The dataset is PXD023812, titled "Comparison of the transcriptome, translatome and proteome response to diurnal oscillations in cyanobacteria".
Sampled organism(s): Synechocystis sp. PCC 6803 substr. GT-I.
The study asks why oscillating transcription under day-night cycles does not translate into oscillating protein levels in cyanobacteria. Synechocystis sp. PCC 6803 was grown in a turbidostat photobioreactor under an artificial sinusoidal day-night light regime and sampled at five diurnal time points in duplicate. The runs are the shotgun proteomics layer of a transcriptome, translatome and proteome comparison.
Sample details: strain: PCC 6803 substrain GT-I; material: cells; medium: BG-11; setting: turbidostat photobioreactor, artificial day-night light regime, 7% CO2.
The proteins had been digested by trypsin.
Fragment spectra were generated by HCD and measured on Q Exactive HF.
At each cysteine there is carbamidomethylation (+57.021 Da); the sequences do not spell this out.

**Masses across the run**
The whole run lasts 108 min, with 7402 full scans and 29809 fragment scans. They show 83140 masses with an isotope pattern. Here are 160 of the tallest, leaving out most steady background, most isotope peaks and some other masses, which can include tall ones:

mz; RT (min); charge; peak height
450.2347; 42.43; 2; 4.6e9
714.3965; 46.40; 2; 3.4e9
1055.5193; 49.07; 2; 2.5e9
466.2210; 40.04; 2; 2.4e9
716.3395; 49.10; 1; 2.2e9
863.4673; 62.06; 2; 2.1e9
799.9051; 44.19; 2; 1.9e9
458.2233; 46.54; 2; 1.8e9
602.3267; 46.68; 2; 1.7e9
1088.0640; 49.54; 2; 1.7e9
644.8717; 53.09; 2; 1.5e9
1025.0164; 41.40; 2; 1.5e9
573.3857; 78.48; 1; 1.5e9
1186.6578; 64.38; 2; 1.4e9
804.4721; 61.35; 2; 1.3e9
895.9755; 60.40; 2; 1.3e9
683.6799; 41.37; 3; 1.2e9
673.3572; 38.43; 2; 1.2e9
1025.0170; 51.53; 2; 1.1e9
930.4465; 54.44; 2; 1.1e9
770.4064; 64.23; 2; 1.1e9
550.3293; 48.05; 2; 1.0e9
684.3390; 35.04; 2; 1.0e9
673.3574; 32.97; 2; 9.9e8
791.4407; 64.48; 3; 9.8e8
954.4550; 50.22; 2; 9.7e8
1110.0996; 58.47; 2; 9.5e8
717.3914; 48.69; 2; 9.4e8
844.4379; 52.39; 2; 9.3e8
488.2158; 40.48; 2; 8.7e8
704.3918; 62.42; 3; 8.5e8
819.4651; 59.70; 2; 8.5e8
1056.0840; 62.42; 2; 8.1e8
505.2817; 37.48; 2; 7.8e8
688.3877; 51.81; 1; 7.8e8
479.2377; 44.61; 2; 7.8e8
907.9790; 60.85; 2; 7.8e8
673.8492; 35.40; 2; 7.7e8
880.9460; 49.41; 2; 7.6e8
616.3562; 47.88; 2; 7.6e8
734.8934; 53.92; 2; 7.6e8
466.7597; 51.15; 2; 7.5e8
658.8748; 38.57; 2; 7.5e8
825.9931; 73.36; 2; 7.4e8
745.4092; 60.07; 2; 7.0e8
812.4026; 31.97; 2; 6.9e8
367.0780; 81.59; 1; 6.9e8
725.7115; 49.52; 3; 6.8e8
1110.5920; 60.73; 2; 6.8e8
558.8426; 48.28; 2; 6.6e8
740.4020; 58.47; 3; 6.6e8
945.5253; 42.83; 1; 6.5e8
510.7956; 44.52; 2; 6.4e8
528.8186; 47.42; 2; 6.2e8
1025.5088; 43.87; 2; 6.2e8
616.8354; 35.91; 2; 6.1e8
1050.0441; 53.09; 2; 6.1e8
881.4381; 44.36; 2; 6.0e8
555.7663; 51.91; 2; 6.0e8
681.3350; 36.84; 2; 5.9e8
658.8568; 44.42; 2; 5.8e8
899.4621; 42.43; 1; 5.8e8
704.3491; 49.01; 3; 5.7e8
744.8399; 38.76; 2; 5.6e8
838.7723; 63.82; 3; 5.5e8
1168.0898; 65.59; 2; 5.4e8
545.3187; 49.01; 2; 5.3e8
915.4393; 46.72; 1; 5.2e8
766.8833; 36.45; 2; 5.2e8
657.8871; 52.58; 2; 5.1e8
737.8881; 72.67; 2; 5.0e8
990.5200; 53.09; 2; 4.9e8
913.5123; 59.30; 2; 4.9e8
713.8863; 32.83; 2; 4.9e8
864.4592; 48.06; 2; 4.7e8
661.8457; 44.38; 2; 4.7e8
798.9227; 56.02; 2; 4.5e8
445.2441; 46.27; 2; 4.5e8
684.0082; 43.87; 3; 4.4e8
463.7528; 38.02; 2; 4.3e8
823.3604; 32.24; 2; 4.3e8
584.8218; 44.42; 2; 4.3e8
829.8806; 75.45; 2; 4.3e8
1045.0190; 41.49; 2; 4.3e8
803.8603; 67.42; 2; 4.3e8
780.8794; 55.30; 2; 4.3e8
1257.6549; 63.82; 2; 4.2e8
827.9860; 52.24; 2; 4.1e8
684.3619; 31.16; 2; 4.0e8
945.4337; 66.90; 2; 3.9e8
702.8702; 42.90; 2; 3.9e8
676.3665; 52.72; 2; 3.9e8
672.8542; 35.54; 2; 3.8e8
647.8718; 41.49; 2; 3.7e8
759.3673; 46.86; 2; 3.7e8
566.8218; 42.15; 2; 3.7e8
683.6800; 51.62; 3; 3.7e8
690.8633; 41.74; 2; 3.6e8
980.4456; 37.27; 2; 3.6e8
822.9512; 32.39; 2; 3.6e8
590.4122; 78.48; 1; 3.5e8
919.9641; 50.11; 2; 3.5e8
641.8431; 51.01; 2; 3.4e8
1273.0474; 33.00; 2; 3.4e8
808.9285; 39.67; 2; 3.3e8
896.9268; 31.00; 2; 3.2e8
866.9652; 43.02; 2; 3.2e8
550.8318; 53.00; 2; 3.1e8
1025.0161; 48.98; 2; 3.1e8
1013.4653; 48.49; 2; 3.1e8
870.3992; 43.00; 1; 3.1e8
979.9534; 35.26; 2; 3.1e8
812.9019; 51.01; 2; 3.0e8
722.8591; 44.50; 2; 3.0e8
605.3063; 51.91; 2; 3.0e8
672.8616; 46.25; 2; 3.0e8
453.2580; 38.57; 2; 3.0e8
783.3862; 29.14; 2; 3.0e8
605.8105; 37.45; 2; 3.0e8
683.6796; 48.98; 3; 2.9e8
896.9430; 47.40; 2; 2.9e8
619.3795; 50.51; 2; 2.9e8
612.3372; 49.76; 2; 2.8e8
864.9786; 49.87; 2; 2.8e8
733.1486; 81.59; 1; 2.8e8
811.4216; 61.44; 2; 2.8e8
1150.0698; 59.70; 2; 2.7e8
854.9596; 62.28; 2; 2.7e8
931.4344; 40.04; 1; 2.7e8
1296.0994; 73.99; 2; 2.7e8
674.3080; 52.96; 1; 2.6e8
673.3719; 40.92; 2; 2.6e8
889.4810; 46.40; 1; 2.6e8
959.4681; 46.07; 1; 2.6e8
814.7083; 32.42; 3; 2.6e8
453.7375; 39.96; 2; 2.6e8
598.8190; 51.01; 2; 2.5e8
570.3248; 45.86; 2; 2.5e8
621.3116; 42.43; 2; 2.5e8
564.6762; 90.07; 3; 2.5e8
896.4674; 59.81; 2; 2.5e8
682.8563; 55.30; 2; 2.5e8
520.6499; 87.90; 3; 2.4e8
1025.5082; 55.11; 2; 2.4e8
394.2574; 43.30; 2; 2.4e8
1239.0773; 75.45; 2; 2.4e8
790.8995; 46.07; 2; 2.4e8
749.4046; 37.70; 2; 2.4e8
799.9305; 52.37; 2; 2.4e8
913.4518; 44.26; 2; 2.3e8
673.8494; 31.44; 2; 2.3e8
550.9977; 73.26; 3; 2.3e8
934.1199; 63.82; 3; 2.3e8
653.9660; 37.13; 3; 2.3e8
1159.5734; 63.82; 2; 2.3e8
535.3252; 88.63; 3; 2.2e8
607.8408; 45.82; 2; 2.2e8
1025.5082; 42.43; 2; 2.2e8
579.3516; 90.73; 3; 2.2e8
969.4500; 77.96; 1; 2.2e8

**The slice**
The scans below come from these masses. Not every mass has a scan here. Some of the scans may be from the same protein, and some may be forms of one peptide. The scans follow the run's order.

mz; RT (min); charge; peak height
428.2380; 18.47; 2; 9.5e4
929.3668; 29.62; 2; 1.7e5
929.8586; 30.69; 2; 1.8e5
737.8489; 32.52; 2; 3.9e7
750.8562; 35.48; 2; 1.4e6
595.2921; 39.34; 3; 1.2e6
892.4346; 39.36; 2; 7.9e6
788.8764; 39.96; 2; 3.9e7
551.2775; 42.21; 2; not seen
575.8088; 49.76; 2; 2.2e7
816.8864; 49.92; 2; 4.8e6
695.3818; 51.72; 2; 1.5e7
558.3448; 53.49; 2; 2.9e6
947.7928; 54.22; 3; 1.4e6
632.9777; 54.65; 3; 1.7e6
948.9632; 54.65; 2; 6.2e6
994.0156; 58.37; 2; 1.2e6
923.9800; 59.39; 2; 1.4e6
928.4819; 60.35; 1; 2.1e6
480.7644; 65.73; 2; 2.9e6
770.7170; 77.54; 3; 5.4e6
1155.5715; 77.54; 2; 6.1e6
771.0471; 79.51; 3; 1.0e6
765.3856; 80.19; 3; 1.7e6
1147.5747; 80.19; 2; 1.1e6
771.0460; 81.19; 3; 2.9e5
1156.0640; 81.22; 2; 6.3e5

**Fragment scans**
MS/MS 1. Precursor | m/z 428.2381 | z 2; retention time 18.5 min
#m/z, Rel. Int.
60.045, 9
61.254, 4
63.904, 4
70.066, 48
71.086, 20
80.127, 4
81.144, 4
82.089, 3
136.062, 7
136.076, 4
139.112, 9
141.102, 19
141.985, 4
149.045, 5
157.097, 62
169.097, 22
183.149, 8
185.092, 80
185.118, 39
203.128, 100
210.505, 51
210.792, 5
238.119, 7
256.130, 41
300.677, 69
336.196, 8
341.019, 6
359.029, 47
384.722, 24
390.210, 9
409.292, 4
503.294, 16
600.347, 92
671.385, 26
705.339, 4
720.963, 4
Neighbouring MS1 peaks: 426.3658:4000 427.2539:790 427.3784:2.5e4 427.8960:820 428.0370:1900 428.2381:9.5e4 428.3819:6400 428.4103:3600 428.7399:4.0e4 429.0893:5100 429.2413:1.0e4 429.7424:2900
Possible identities:
- SPAPIQSR, 99%
Interpreted peaks: y3 390.210, y4 503.294, y5 600.347, y5^2+ 300.677, y6 671.385, y6^2+ 336.196, y7^2+ 384.722, b2 185.092, b3 256.130, b3-H2O 238.119, a1 60.045, a2 157.097, internal-PA-CO 141.102, internal-PA 169.097, P immonium 70.066

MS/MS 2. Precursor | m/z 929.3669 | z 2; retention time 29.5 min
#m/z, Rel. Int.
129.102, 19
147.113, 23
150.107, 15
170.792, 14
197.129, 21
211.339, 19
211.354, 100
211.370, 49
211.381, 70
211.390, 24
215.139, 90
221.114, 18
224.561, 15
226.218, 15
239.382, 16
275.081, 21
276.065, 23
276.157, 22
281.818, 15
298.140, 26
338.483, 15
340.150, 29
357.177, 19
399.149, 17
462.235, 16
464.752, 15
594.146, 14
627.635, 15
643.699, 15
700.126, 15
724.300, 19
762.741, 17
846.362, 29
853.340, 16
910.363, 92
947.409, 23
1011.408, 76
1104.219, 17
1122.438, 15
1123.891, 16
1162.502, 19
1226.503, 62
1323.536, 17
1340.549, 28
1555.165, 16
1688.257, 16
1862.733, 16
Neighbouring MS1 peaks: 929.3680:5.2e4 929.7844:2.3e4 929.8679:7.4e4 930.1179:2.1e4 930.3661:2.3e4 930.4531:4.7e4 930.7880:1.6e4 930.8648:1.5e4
Possible identities:
- EIDCNSQTGEM(ox)DWEK, 99%
Interpreted peaks: y1 147.113, y2 276.157, y3 462.235, y5 724.300, y6 853.340, y7 910.363, y8 1011.408, y10 1226.503, y11 1340.549, y1-H2O 129.102, y7-CH4SO 846.362, y8-CH4SO 947.409, y9-NH3 1122.438, y10-CH4SO 1162.502, b3-H2O 340.150, a2 215.139

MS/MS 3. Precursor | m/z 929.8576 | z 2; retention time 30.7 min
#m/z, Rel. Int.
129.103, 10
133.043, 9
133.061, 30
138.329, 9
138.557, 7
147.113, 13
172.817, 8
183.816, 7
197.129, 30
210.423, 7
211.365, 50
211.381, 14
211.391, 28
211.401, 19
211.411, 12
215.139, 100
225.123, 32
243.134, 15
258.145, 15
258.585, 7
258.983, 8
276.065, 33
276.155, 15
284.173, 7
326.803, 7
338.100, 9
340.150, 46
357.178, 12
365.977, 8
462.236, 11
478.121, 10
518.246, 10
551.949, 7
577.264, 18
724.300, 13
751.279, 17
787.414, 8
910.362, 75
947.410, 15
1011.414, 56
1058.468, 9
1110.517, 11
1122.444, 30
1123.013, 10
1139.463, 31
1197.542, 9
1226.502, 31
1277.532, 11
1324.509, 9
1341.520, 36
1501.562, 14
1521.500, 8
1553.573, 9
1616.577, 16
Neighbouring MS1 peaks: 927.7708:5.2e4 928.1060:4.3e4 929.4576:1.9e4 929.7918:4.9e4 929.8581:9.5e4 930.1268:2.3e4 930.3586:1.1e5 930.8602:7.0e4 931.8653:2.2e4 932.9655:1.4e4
Against scan 2, the neutral mass is about 0.98 Da heavier. The peaks in common include that scan's y1, y2, y3, y5, y7, y8 and y10. Shifted by that mass: that scan's y11 to 1341.520.
Possible identities:
- EIDCN(deam)SQTGEM(ox)DWEK, 99%
Interpreted peaks: y1 147.113, y2 276.155, y3 462.236, y4 577.264, y5 724.300, y7 910.362, y8 1011.414, y9 1139.463, y10 1226.502, y11 1341.520, y12 1501.562, y12^2+ 751.279, y13 1616.577, b2 243.134, y1-H2O 129.103, y2-H2O 258.145, y8-CH4SO 947.410, y9-NH3 1122.444, y11-CH4SO 1277.532, y11-NH3 1324.509, b2-H2O 225.123, b3-H2O 340.150, a2 215.139, internal-DC 276.065, internal-DCN(deam)S 478.121, C(cam) immonium 133.043

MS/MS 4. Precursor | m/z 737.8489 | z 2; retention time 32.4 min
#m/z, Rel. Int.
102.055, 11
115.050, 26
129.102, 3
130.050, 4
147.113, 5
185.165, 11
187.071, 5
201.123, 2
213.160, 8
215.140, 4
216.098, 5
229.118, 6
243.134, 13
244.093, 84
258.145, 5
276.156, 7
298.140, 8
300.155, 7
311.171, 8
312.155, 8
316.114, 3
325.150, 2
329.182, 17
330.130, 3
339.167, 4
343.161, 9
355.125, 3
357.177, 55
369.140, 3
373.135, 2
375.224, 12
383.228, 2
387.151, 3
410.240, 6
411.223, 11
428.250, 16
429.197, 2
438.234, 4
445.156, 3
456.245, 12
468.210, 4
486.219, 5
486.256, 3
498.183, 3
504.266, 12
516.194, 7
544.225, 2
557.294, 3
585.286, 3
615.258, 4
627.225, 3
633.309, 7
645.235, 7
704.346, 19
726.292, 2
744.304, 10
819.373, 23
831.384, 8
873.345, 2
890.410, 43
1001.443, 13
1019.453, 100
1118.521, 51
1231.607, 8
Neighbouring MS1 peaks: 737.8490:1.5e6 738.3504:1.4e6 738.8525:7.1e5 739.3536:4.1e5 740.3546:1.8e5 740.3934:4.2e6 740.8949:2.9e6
Possible identities:
- GGELVEADAEEVEK, 99%
Interpreted peaks: y1 147.113, y2 276.156, y3 375.224, y4 504.266, y5 633.309, y6 704.346, y7 819.373, y8 890.410, y9 1019.453, y10 1118.521, y11 1231.607, b2 115.050, b3 244.093, b4 357.177, b5 456.245, b6 585.286, y1-H2O 129.102, y2-H2O 258.145, y4-H2O 486.256, y9-H2O 1001.443, b4-H2O 339.167, b5-H2O 438.234, a3 216.098, a4 329.182, a5 428.250, a6 557.294, internal-LV-CO 185.165, internal-GE 187.071, internal-VE-CO 201.123, internal-LV 213.160, internal-EL-CO 215.140, internal-VE 229.118, internal-EL 243.134, internal-GEL 300.155, internal-EAD 316.114, internal-AEE 330.130, internal-EADA 387.151, internal-AEEV 429.197, internal-DAEE 445.156, E immonium 102.055

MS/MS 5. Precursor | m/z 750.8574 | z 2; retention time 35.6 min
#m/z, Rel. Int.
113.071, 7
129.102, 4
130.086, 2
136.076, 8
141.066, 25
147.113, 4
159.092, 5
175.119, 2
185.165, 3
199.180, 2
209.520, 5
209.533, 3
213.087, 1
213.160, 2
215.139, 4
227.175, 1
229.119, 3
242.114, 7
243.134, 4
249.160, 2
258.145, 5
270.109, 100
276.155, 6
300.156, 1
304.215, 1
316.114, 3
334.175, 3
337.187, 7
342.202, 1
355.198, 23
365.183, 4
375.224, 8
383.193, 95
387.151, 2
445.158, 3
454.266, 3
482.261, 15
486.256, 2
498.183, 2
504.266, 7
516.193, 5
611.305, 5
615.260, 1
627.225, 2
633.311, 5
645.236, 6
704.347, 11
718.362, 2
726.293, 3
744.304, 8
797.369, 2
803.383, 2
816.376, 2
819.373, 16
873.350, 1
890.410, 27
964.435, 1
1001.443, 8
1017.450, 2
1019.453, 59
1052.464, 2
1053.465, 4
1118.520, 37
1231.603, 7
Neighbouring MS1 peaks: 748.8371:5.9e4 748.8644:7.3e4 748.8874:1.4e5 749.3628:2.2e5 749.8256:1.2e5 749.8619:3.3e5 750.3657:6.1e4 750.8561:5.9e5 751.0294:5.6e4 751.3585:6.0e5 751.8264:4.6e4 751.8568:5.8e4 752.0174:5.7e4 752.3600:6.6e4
Against scan 4, the neutral mass is about 26.02 Da heavier. Recurring here: scan 4's y4, y5, y6, y7, y8, y9, y10 and y11. Moved by the same mass: that scan's b2 to 141.066, b3 to 270.109, b4 to 383.193, b5 to 482.261, b6 to 611.305.
Possible identities:
- (+26)-GGELVEADAEEVEK, 85%
Interpreted peaks: y1 147.113, y2 276.155, y3 375.224, y4 504.266, y5 633.311, y6 704.347, y7 819.373, y8 890.410, y9 1019.453, y10 1118.520, y11 1231.603, b2 141.066, b3 270.109, b4 383.193, b5 482.261, b6 611.305, b8 797.369, y1-H2O 129.102, y1-NH3 130.086, y2-H2O 258.145, y4-H2O 486.256, y9-H2O 1001.443, b4-H2O 365.183, a2 113.071, a3 242.114, a4 355.198, a5 454.266, internal-LV-CO 185.165, internal-LV 213.160, internal-EL-CO 215.139, internal-VE 229.119, internal-EL 243.134, internal-GEL 300.156, internal-EAD 316.114, internal-ELV 342.202, internal-EADA 387.151, internal-DAEE 445.158

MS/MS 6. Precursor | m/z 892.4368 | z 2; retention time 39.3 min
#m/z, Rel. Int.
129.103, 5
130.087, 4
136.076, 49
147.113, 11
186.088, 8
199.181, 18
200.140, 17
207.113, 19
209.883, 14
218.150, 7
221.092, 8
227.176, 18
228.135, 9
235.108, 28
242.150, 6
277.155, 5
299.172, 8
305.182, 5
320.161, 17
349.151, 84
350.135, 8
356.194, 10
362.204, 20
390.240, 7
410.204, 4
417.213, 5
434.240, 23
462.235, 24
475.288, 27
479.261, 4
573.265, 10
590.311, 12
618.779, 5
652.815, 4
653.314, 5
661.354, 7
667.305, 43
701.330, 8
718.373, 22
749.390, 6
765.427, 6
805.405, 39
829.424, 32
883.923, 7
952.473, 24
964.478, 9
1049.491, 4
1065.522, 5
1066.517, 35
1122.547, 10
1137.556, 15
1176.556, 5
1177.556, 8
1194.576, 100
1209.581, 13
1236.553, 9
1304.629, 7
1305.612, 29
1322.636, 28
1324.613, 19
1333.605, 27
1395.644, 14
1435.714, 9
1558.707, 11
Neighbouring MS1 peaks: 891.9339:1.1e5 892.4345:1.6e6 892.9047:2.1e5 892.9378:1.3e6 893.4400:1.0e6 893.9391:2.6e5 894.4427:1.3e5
Possible identities:
- YANLQGANFSGADLGSAK, 99%
Interpreted peaks: y1 147.113, y2 218.150, y3 305.182, y4 362.204, y5 475.288, y6 590.311, y7 661.354, y8 718.373, y9 805.405, y10 952.473, y11 1066.517, y12 1137.556, y14 1322.636, y15 1435.714, b2 235.108, b3 349.151, b4 462.235, y1-H2O 129.103, y1-NH3 130.087, y2-H2O 200.140, y11-NH3 1049.491, y13-NH3 1177.556, y14-H2O 1304.629, y14-NH3 1305.612, y14-H2O^2+ 652.815, b5-NH3 573.265, b7-NH3 701.330, a2 207.113, a4 434.240, precursor-NH3^2+ 883.923, internal-AN 186.088, internal-NL 228.135, internal-LQ 242.150, internal-ANL 299.172, internal-NLQ 356.194, Y immonium 136.076, y14-H2O^2+ isotope 653.314
Probable co-eluting peptide: ILYADSGTSQTQEMLK [z=2] - b2 227.176, b3 390.240, y6 749.390, y8 964.478, y9 1065.522, y10 1122.547, y11 1209.581, y12 1324.613, y13 1395.644, y14 1558.707

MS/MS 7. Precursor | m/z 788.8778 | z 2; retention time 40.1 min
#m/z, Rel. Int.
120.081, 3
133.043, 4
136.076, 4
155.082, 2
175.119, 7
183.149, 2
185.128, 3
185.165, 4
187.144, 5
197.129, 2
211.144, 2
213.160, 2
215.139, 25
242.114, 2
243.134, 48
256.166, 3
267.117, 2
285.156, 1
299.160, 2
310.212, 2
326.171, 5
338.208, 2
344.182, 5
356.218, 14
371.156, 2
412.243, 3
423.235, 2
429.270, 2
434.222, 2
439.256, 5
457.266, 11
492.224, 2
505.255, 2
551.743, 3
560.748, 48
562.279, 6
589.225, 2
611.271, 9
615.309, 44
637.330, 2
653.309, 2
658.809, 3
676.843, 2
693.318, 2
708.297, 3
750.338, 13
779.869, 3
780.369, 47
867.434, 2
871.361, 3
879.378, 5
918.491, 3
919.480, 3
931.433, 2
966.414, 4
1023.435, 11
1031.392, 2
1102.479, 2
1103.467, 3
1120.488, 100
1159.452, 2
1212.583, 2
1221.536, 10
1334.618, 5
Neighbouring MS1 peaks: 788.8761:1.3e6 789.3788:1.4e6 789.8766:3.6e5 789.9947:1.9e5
Possible identities:
- LELTPGSEGMGGCIR, 99%
Interpreted peaks: y1 175.119, y4 505.255, y5 562.279, y6 693.318, y7 750.338, y8 879.378, y9 966.414, y10 1023.435, y11 1120.488, y11^2+ 560.748, y12 1221.536, y12^2+ 611.271, y13 1334.618, b2 243.134, b3 356.218, b4 457.266, y11-H2O 1102.479, y11-NH3 1103.467, y11-H2O^2+ 551.743, y13-H2O^2+ 658.809, b3-H2O 338.208, b4-H2O 439.256, a2 215.139, a4 429.270, precursor-H2O^2+ 779.869, precursor-NH3^2+ 780.369, internal-PG 155.082, internal-PGS 242.114, internal-ELT-H2O 326.171, internal-ELT 344.182, internal-PGSE 371.156, C(cam) immonium 133.043

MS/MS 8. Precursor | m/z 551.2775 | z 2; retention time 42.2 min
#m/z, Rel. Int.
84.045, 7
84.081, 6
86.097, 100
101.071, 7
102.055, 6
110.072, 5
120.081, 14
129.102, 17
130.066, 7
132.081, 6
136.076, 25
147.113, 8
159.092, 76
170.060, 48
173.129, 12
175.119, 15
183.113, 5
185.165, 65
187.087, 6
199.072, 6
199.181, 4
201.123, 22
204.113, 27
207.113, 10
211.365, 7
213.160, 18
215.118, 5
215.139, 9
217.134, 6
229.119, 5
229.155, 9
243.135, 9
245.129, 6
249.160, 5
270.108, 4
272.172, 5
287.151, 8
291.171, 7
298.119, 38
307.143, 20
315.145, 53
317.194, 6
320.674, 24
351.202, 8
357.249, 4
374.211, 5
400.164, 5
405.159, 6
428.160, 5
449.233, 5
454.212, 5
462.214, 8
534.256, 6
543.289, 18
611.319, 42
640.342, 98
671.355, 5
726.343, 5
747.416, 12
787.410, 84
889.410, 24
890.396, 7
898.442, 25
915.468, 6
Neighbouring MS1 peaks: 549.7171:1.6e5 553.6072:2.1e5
Possible identities:
- WQFPPEAAR, 99%
Interpreted peaks: y1 175.119, y3 317.194, y5 543.289, y6 640.342, y6^2+ 320.674, y7 787.410, y8 915.468, b2 315.145, b3 462.214, y8-NH3 898.442, y8-H2O^2+ 449.233, b2-NH3 298.119, a2 287.151, internal-FP-CO 217.134, internal-FP 245.129, E-H2O immonium 84.045, Q immonium 101.071, E immonium 102.055, F immonium 120.081, W immonium 159.092
Probable co-eluting peptide: VIYDPYGFK [z=2] - y1 147.113, b2 213.160, y3 351.202, y5 611.319, y6 726.343, y7 889.410

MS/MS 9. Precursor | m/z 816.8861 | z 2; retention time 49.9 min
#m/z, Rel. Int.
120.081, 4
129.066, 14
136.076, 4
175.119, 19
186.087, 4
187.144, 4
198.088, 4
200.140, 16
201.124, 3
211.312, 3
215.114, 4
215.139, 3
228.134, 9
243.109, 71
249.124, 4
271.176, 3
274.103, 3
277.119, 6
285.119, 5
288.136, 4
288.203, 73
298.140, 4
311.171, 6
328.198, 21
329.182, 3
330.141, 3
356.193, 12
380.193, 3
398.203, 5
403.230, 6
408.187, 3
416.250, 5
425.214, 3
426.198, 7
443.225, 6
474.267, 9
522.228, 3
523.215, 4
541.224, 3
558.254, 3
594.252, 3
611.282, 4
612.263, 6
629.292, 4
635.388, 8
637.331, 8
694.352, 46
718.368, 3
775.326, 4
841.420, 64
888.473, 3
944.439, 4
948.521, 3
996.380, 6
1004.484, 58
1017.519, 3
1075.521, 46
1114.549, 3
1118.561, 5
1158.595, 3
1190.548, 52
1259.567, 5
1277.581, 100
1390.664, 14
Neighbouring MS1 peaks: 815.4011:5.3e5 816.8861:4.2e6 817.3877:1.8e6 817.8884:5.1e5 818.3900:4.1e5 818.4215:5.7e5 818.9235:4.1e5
Possible identities:
- GANLSDAYFGYADLR, 99%
Interpreted peaks: y1 175.119, y2 288.203, y3 403.230, y4 474.267, y5 637.331, y6 694.352, y7 841.420, y8 1004.484, y9 1075.521, y10 1190.548, y11 1277.581, y12 1390.664, b2 129.066, b3 243.109, b4 356.193, b5 443.225, b6 558.254, b7 629.292, y2-NH3 271.176, y11-H2O 1259.567, b5-H2O 425.214, b5-NH3 426.198, b6-NH3 541.224, b7-H2O 611.282, b7-NH3 612.263, b8-NH3 775.326, a3 215.114, a4 328.198, internal-AN 186.087, internal-NL-CO 200.140, internal-LS 201.124, internal-NL 228.134, internal-SDA 274.103, F immonium 120.081, Y immonium 136.076

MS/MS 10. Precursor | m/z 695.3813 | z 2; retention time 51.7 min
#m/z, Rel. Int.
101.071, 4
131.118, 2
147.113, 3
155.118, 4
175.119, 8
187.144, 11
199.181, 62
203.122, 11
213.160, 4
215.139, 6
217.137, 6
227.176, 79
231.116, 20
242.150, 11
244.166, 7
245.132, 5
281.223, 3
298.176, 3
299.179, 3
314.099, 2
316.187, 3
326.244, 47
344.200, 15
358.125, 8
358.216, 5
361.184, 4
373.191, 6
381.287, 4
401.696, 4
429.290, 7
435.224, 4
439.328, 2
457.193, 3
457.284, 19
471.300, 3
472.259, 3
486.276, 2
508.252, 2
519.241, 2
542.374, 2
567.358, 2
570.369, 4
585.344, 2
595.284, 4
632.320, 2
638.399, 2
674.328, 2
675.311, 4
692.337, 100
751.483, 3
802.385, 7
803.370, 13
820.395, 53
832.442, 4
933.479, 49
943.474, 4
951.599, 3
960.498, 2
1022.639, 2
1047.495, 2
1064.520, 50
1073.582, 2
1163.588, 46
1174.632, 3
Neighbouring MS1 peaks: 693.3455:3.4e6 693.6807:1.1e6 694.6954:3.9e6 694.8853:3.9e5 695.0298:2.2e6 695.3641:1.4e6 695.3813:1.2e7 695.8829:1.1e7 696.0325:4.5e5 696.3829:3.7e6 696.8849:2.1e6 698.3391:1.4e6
Possible identities:
- LIVMIQPSFGER, 99%
Interpreted peaks: y1 175.119, y3 361.184, y4 508.252, y5 595.284, y6 692.337, y7 820.395, y8 933.479, y9 1064.520, y10 1163.588, b2 227.176, b3 326.244, b4 457.284, b5 570.369, y6-H2O 674.328, y6-NH3 675.311, y7-H2O 802.385, y7-NH3 803.370, y7-H2O^2+ 401.696, y9-NH3 1047.495, a2 199.181, a4 429.290, a5 542.374, internal-VM-CO 203.122, internal-IV 213.160, internal-MI-CO 217.137, internal-VM 231.116, internal-IQ 242.150, internal-MI 245.132, internal-IVM 344.200, internal-MIQ 373.191, internal-VMIQ 472.259, Q immonium 101.071

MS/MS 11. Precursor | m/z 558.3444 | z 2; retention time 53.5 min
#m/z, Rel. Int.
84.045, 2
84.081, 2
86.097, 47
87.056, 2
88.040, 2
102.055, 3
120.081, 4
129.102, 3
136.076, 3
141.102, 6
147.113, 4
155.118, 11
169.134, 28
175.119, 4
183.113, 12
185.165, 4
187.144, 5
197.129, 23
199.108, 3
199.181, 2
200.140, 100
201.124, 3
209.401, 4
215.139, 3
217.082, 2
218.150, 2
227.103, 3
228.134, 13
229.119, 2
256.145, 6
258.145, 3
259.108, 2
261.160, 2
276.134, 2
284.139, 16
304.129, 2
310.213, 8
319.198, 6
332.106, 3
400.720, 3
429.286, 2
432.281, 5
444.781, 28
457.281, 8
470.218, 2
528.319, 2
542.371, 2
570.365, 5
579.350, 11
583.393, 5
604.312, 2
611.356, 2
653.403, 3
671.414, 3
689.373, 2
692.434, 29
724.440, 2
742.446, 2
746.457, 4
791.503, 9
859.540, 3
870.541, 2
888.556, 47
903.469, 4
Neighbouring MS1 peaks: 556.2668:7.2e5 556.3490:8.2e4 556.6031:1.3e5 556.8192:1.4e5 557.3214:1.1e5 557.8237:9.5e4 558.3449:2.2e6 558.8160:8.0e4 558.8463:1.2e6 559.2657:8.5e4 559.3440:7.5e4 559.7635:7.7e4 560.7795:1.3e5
Possible identities:
- NIPVIFLTAK, 99%
Interpreted peaks: y1 147.113, y2 218.150, y3 319.198, y4 432.281, y5 579.350, y6 692.434, y7 791.503, y8 888.556, y8^2+ 444.781, b2 228.134, y1-H2O 129.102, y2-NH3 201.124, y8-H2O 870.541, a1 87.056, a2 200.140, internal-PV-CO 169.134, internal-LT-CO 187.144, internal-PV 197.129, internal-LT 215.139, internal-IF 261.160, internal-IPV 310.213, internal-PVIF 457.281, internal-PVIFL 570.365, internal-PVIFLT 671.414, K-NH3 immonium 84.081, L/I immonium 86.097, F immonium 120.081

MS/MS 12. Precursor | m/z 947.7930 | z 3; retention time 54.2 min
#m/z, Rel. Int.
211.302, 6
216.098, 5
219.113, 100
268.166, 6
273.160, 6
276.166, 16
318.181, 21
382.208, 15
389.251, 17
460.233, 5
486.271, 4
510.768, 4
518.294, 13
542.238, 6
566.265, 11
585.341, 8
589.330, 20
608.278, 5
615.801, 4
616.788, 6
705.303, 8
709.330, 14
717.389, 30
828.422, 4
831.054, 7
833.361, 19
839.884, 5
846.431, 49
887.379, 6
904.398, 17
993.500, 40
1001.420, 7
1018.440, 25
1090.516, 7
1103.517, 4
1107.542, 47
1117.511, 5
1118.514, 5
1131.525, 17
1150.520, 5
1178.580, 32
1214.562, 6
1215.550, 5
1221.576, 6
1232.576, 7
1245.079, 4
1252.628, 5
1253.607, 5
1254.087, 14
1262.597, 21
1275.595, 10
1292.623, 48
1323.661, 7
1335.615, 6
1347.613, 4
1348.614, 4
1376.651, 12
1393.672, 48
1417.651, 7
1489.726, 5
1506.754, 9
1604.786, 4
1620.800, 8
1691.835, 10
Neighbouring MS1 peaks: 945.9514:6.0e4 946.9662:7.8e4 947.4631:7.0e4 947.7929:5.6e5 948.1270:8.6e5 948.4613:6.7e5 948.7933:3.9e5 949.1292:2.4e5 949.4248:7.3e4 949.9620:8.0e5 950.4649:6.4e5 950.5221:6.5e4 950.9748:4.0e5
Possible identities:
- AFVPGINCYQANLTNANFEQAELTR, 99%
Interpreted peaks: y2 276.166, y3 389.251, y4 518.294, y5 589.330, y6 717.389, y7 846.431, y8 993.500, y9 1107.542, y10 1178.580, y11 1292.623, y12 1393.672, y13 1506.754, y14 1620.800, y15 1691.835, y22^2+ 1262.597, b2 219.113, b3 318.181, b6 585.341, b11 1221.576, b12 1335.615, y7-H2O 828.422, y9-NH3 1090.516, y11-NH3 1275.595, y12-NH3 1376.651, y13-NH3 1489.726, y22-NH3^2+ 1254.087, internal-TN 216.098, internal-PGI 268.166, internal-PGIN 382.208, internal-PGINC 542.238, internal-PGINCY 705.303

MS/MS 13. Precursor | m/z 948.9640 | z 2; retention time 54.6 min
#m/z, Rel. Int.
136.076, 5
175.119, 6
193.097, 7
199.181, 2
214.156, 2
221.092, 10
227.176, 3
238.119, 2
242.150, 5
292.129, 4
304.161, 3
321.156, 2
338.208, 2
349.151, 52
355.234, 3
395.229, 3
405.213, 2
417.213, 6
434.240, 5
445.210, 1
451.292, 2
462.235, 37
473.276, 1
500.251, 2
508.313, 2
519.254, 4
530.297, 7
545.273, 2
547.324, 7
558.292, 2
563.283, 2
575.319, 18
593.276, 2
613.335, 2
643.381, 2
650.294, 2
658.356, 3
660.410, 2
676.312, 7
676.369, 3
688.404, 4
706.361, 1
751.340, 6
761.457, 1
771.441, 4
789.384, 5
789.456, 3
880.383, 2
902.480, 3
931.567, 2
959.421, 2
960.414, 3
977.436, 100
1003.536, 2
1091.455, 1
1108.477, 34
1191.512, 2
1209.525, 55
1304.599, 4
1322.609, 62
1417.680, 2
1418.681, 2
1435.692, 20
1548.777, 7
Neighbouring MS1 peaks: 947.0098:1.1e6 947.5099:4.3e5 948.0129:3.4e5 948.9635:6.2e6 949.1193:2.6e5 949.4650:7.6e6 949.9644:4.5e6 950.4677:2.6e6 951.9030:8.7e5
Possible identities:
- GYQLILTMPETMSQER, 99%
Interpreted peaks: y1 175.119, y2 304.161, y4 519.254, y5 650.294, y6 751.340, y7 880.383, y8 977.436, y9 1108.477, y10 1209.525, y11 1322.609, y12 1435.692, y13 1548.777, b2 221.092, b3 349.151, b4 462.235, b5 575.319, b6 688.404, b7 789.456, y8-H2O 959.421, y8-NH3 960.414, y9-NH3 1091.455, y10-H2O 1191.512, y11-H2O 1304.599, y12-H2O 1417.680, b4-NH3 445.210, b5-NH3 558.292, b7-H2O 771.441, b8-H2O 902.480, a2 193.097, a3 321.156, a4 434.240, a5 547.324, a6 660.410, a7 761.457, internal-LI-CO 199.181, internal-QL-CO 214.156, internal-LI 227.176, internal-QL 242.150, internal-YQ 292.129, internal-QLI 355.234, internal-YQL 405.213, Y immonium 136.076, y12-H2O isotope 1418.681

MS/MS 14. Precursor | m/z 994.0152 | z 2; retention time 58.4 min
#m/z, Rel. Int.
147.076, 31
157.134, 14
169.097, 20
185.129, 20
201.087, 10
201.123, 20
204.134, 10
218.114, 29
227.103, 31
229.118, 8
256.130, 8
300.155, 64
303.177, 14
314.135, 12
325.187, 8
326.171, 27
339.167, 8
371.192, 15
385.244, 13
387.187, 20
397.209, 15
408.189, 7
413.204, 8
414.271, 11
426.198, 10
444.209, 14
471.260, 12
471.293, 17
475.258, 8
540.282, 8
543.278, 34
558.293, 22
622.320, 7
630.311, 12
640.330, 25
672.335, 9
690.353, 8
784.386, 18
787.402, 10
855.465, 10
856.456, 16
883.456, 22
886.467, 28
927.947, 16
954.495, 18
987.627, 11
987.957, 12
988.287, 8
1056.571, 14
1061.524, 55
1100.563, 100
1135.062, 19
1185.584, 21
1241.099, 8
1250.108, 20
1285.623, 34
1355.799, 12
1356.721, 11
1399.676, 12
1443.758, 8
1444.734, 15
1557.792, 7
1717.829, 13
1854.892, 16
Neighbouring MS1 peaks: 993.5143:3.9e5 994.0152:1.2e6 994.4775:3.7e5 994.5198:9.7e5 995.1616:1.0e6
Possible identities:
- FVPASTSPVPPLYSPEVAQ via the M+1 peak, 90%
Interpreted peaks: y1 147.076, y2 218.114, y5 543.278, y6 630.311, y10 1100.563, b7 690.353, b8 787.402, b9 886.467, b13 1356.721, b14 1443.758, y2-NH3 201.087, y3-NH3 300.155, b7-H2O 672.335, internal-PAS 256.130, internal-SPE 314.135, internal-PEV 326.171, internal-PEVA 397.209, internal-SPEV 413.204, internal-PASTS 444.209, internal-PPLY 471.260, internal-PPLYS 558.293

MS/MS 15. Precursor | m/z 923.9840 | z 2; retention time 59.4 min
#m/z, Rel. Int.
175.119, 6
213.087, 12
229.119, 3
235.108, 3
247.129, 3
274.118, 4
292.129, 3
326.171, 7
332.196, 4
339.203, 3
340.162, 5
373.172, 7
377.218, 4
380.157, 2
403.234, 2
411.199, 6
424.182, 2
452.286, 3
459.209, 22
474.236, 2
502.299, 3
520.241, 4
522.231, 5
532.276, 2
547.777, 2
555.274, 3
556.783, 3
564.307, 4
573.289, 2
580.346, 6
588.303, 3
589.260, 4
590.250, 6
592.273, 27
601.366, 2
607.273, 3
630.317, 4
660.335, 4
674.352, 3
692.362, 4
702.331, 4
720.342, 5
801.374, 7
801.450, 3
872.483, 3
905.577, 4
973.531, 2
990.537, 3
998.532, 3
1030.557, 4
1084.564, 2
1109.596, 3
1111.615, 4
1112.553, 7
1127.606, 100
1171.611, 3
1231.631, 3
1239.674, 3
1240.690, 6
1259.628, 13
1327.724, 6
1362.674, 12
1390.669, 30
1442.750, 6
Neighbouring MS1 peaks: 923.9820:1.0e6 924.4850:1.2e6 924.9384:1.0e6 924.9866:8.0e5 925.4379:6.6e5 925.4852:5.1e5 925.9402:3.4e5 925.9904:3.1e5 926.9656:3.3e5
Possible identities:
- FSGLDSLPGTAAEVLVDR, 99%
Interpreted peaks: y1 175.119, y4 502.299, y5 601.366, y7 801.450, y8 872.483, y9 973.531, y10 1030.557, y11 1127.606, y11^2+ 564.307, y12 1240.690, y13 1327.724, y14 1442.750, b2 235.108, b3 292.129, b5 520.241, b6 607.273, y11-H2O 1109.596, b3-H2O 274.118, b6-H2O 589.260, internal-SGLD 373.172
Probable co-eluting peptide: GIDRETEPTLFMPDLD [z=2] - y2 247.129, y4 459.209, y5 590.250, b7 801.374, b10 1112.553, b11 1259.628, b12 1390.669

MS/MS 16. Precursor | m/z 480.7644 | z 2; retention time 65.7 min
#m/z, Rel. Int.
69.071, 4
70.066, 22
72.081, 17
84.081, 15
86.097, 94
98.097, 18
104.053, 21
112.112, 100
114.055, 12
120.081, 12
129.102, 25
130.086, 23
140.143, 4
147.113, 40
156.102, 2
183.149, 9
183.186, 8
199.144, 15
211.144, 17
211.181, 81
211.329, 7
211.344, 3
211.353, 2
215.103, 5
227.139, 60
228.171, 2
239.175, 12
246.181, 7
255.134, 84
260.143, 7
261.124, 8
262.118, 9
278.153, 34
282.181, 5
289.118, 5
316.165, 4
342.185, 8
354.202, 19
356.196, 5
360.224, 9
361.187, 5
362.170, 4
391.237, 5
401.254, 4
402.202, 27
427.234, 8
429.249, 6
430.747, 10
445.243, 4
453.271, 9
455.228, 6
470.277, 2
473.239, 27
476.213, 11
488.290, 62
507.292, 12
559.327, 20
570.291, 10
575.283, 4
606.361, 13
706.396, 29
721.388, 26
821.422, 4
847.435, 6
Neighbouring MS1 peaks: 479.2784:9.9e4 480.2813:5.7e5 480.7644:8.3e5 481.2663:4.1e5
Possible identities:
- (+26)-IDFAPLMK, 90%
Interpreted peaks: y1 147.113, y2 278.153, y3 391.237, y4 488.290, y5 559.327, y6 706.396, y7 821.422, b2 255.134, b3 402.202, b4 473.239, b5 570.291, y1-H2O 129.102, y1-NH3 130.086, y2-H2O 260.143, y2-NH3 261.124, y4-H2O 470.277, b4-H2O 455.228, a1 112.112, a2 227.139, a4 445.243, internal-PL-CO 183.149, internal-PL 211.144, internal-APL 282.181, internal-FAP 316.165, internal-PLM 342.185, internal-FAPL 429.249, P immonium 70.066, K-NH3 immonium 84.081, L/I immonium 86.097, M immonium 104.053, F immonium 120.081

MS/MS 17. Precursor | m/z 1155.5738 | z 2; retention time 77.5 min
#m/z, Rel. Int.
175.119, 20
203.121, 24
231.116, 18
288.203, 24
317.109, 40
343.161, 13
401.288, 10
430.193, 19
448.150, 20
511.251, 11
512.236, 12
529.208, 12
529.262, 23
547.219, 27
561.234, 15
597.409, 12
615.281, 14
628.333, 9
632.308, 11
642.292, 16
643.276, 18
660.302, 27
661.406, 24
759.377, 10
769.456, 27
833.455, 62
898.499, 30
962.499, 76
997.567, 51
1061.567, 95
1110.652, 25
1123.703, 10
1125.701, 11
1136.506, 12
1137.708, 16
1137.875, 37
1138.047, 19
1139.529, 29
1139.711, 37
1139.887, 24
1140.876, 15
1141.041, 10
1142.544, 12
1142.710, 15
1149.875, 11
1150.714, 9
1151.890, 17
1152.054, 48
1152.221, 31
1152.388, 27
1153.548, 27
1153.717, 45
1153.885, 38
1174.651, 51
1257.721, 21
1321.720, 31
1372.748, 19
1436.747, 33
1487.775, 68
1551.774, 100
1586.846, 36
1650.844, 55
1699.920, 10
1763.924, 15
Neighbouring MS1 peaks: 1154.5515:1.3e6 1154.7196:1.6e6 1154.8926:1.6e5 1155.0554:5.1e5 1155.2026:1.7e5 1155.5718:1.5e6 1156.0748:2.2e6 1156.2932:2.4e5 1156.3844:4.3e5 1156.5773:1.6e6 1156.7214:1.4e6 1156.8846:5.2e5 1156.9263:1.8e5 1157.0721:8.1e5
Possible identities:
- VMSNDLVDDFIVEGDM(ox)LILR, 99%
Interpreted peaks: y1 175.119, y2 288.203, y3 401.288, y5 661.406, y7 833.455, y8 962.499, y9 1061.567, y10 1174.651, y11 1321.720, y12 1436.747, y13 1551.774, y14 1650.844, y15 1763.924, b2 231.116, b5 547.219, b6 660.302, b7 759.377, y5-CH4SO 597.409, y7-CH4SO 769.456, y8-CH4SO 898.499, y9-CH4SO 997.567, y10-CH4SO 1110.652, y11-CH4SO 1257.721, y12-CH4SO 1372.748, y13-CH4SO 1487.775, y14-CH4SO 1586.846, y15-CH4SO 1699.920, b5-H2O 529.208, b6-H2O 642.292, b6-NH3 643.276, a2 203.121, a6 632.308, internal-SND 317.109, internal-NDL 343.161, internal-SNDL 430.193, internal-MSND 448.150

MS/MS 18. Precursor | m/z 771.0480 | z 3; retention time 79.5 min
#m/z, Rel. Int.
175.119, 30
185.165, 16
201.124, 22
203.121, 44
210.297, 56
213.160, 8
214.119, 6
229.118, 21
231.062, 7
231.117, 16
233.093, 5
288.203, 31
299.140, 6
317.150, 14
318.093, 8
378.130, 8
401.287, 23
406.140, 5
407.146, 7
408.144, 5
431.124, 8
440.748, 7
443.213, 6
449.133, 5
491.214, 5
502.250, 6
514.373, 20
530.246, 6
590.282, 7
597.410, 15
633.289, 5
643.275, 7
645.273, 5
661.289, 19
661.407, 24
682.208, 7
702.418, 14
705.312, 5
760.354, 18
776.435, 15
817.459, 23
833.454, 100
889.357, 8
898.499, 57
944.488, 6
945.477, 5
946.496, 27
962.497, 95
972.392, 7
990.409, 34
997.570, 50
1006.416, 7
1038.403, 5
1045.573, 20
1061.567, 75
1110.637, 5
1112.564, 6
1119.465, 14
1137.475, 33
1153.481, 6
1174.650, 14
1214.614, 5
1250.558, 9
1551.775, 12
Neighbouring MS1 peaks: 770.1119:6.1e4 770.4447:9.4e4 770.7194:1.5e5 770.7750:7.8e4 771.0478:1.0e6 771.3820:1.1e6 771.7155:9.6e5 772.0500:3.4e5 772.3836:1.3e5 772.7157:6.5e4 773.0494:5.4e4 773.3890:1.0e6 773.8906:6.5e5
Against scan 17, the neutral mass is about 0.99 Da heavier. The peaks in common include that scan's y2, y3, y5, y7, y8, y9, y10 and y13. Moved by the same mass: that scan's b6 to 661.289, b7 to 760.354.
Possible identities:
- VMSN(deam)DLVDDFIVEGDM(ox)LILR, 95%
Interpreted peaks: y1 175.119, y2 288.203, y3 401.287, y4 514.373, y5 661.407, y6 776.435, y7 833.454, y8 962.497, y9 1061.567, y10 1174.650, y13 1551.775, b2 231.117, b6 661.289, b7 760.354, b9 990.409, b10 1137.475, b11 1250.558, y5-CH4SO 597.410, y8-CH4SO 898.499, y8-H2O 944.488, y8-NH3 945.477, y9-CH4SO 997.570, b6-H2O 643.275, b9-H2O 972.392, b10-H2O 1119.465, a2 203.121, a6 633.289, internal-LV-CO 185.165, internal-DL-CO 201.124, internal-LV 213.160, internal-DL 229.118, internal-N(deam)D 231.062, internal-SN(deam)D 318.093, internal-DDF 378.130, internal-N(deam)DLV 443.213, internal-MSN(deam)D 449.133, internal-DDFI 491.214

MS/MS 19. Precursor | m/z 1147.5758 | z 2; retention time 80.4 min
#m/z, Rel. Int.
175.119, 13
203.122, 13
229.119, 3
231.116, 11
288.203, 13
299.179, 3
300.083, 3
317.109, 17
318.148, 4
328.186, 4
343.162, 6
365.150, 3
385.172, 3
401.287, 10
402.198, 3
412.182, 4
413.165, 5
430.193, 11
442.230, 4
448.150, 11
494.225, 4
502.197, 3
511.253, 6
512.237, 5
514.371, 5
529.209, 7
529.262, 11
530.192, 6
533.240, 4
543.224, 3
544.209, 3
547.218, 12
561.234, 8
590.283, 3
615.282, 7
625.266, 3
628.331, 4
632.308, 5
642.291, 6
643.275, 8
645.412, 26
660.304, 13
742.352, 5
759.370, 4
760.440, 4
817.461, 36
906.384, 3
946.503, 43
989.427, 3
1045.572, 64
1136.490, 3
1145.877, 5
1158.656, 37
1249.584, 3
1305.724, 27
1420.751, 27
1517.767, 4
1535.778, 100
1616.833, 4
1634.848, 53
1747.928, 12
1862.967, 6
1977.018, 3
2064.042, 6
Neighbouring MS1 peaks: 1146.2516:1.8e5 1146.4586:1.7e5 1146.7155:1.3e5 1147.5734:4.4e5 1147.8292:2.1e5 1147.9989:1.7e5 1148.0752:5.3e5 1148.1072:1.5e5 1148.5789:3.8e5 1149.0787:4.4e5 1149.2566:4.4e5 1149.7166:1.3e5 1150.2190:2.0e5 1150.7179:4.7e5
Relative to scan 17, the neutral mass is about 16.00 Da lighter. Shared peaks include that scan's b2, b5, b6, b7, y1, y2 and y3. Shifted by that mass: that scan's y5 to 645.412, y7 to 817.461, y8 to 946.503, y9 to 1045.572, y10 to 1158.656.
Possible identities:
- VMSNDLVDDFIVEGDMLILR, 99%
Interpreted peaks: y1 175.119, y2 288.203, y3 401.287, y4 514.371, y5 645.412, y6 760.440, y7 817.461, y8 946.503, y9 1045.572, y10 1158.656, y11 1305.724, y12 1420.751, y13 1535.778, y14 1634.848, y15 1747.928, y16 1862.967, y18 2064.042, b2 231.116, b3 318.148, b5 547.218, b6 660.304, b7 759.370, b9 989.427, b10 1136.490, b11 1249.584, y13-H2O 1517.767, y14-H2O 1616.833, b5-H2O 529.209, b5-NH3 530.192, b6-H2O 642.291, b6-NH3 643.275, b7-NH3 742.352, a2 203.122, a6 632.308, internal-DL 229.119, internal-SND 317.109, internal-DLV 328.186, internal-NDL 343.162, internal-SNDL 430.193, internal-NDLV 442.230, internal-MSND 448.150

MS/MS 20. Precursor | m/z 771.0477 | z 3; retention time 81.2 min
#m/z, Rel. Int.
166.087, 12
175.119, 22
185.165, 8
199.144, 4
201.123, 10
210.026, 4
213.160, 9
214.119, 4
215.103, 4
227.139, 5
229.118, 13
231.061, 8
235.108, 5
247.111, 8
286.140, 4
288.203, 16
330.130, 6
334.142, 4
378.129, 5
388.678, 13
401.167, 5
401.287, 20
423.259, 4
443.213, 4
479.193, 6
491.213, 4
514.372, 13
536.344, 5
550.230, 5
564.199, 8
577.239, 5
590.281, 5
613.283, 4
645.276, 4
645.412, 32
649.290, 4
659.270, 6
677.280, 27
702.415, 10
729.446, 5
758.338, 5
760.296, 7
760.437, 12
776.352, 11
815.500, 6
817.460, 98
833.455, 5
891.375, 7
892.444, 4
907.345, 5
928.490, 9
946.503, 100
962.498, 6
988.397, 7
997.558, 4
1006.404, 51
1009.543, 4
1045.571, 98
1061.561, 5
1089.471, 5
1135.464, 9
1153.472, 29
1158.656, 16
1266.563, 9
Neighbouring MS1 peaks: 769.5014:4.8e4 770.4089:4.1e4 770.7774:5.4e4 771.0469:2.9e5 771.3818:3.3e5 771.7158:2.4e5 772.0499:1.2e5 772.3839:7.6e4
Same precursor as scan 18, but 2 min later. A modification may sit on another residue here, which would move the fragments between the two sites. Recurring here: scan 18's y1, y2, y3 and y4.
Possible identities:
- VM(ox)SN(deam)DLVDDFIVEGDMLILR, 95%
Interpreted peaks: y1 175.119, y2 288.203, y3 401.287, y4 514.372, y5 645.412, y6 760.437, y7 817.460, y8 946.503, y9 1045.571, y10 1158.656, b2 247.111, b3 334.142, b5 564.199, b6 677.280, b7 776.352, b8 891.375, b9 1006.404, b10 1153.472, b11 1266.563, y8-H2O 928.490, b6-CH4SO 613.283, b6-H2O 659.270, b7-H2O 758.338, b9-H2O 988.397, b10-CH4SO 1089.471, b10-H2O 1135.464, a6 649.290, internal-LV-CO 185.165, internal-DL-CO 201.123, internal-LV 213.160, internal-VD 215.103, internal-DL 229.118, internal-N(deam)D 231.061, internal-VEG 286.140, internal-VDD 330.130, internal-DDF 378.129, internal-VEGD 401.167, internal-N(deam)DLV 443.213, internal-DDFI 491.213

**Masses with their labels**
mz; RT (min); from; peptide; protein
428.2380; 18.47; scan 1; SPAPIQSR; lexA
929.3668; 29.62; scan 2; EIDCNSQTGEM(ox)DWEK; spkB
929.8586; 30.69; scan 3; EIDCN(deam)SQTGEM(ox)DWEK; spkB
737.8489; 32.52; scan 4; GGELVEADAEEVEK; lexA
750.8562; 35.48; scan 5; (+26)-GGELVEADAEEVEK; lexA
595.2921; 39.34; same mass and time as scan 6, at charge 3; YANLQGANFSGADLGSAK; spkB
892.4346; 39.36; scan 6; YANLQGANFSGADLGSAK; spkB
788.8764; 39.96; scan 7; LELTPGSEGMGGCIR; cysK
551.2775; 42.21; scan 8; WQFPPEAAR; ddl
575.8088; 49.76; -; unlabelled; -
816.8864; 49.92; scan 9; GANLSDAYFGYADLR; spkB
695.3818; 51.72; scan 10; LIVMIQPSFGER; cysK
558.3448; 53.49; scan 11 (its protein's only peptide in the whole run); NIPVIFLTAK; histidine kinase (P73927) (rests on one peptide)
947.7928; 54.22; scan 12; AFVPGINCYQANLTNANFEQAELTR; spkB
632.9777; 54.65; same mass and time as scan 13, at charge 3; GYQLILTMPETMSQER; cysK
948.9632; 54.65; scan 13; GYQLILTMPETMSQER; cysK
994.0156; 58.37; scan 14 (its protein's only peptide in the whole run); FVPASTSPVPPLYSPEVAQ via the M+1 peak; Slr2011 protein (P73231) (rests on one peptide)
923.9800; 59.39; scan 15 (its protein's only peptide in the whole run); FSGLDSLPGTAAEVLVDR; cofH (rests on one peptide)
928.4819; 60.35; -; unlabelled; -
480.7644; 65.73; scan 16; (+26)-IDFAPLMK; lexA
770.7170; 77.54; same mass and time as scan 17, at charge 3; VMSNDLVDDFIVEGDM(ox)LILR; lexA
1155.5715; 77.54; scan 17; VMSNDLVDDFIVEGDM(ox)LILR; lexA
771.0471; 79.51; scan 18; VMSN(deam)DLVDDFIVEGDM(ox)LILR; lexA
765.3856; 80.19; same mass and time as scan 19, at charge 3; VMSNDLVDDFIVEGDMLILR; lexA
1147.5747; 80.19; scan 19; VMSNDLVDDFIVEGDMLILR; lexA
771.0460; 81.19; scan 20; VM(ox)SN(deam)DLVDDFIVEGDMLILR; lexA
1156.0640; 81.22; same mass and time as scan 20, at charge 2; VM(ox)SN(deam)DLVDDFIVEGDMLILR; lexA

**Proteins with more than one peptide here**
- Scans 1, 4, 5, 16, 17, 18, 19 and 20: 4 peptides of Transcription regulator LexA (lexA, P73722). These scans cover residues 39-46, 84-105 and 114-133 of its 203 residues.
- Scans 2, 3, 6, 9 and 12: 4 peptides of Serine/threonine-protein kinase B (spkB, P74297). These scans cover residues 248-262, 464-488, 503-517 and 533-550 of its 574 residues.
- Scans 7, 10 and 13: 3 peptides of Cysteine synthase (cysK, P73410). These scans cover residues 90-105, 116-130 and 290-301 of its 312 residues.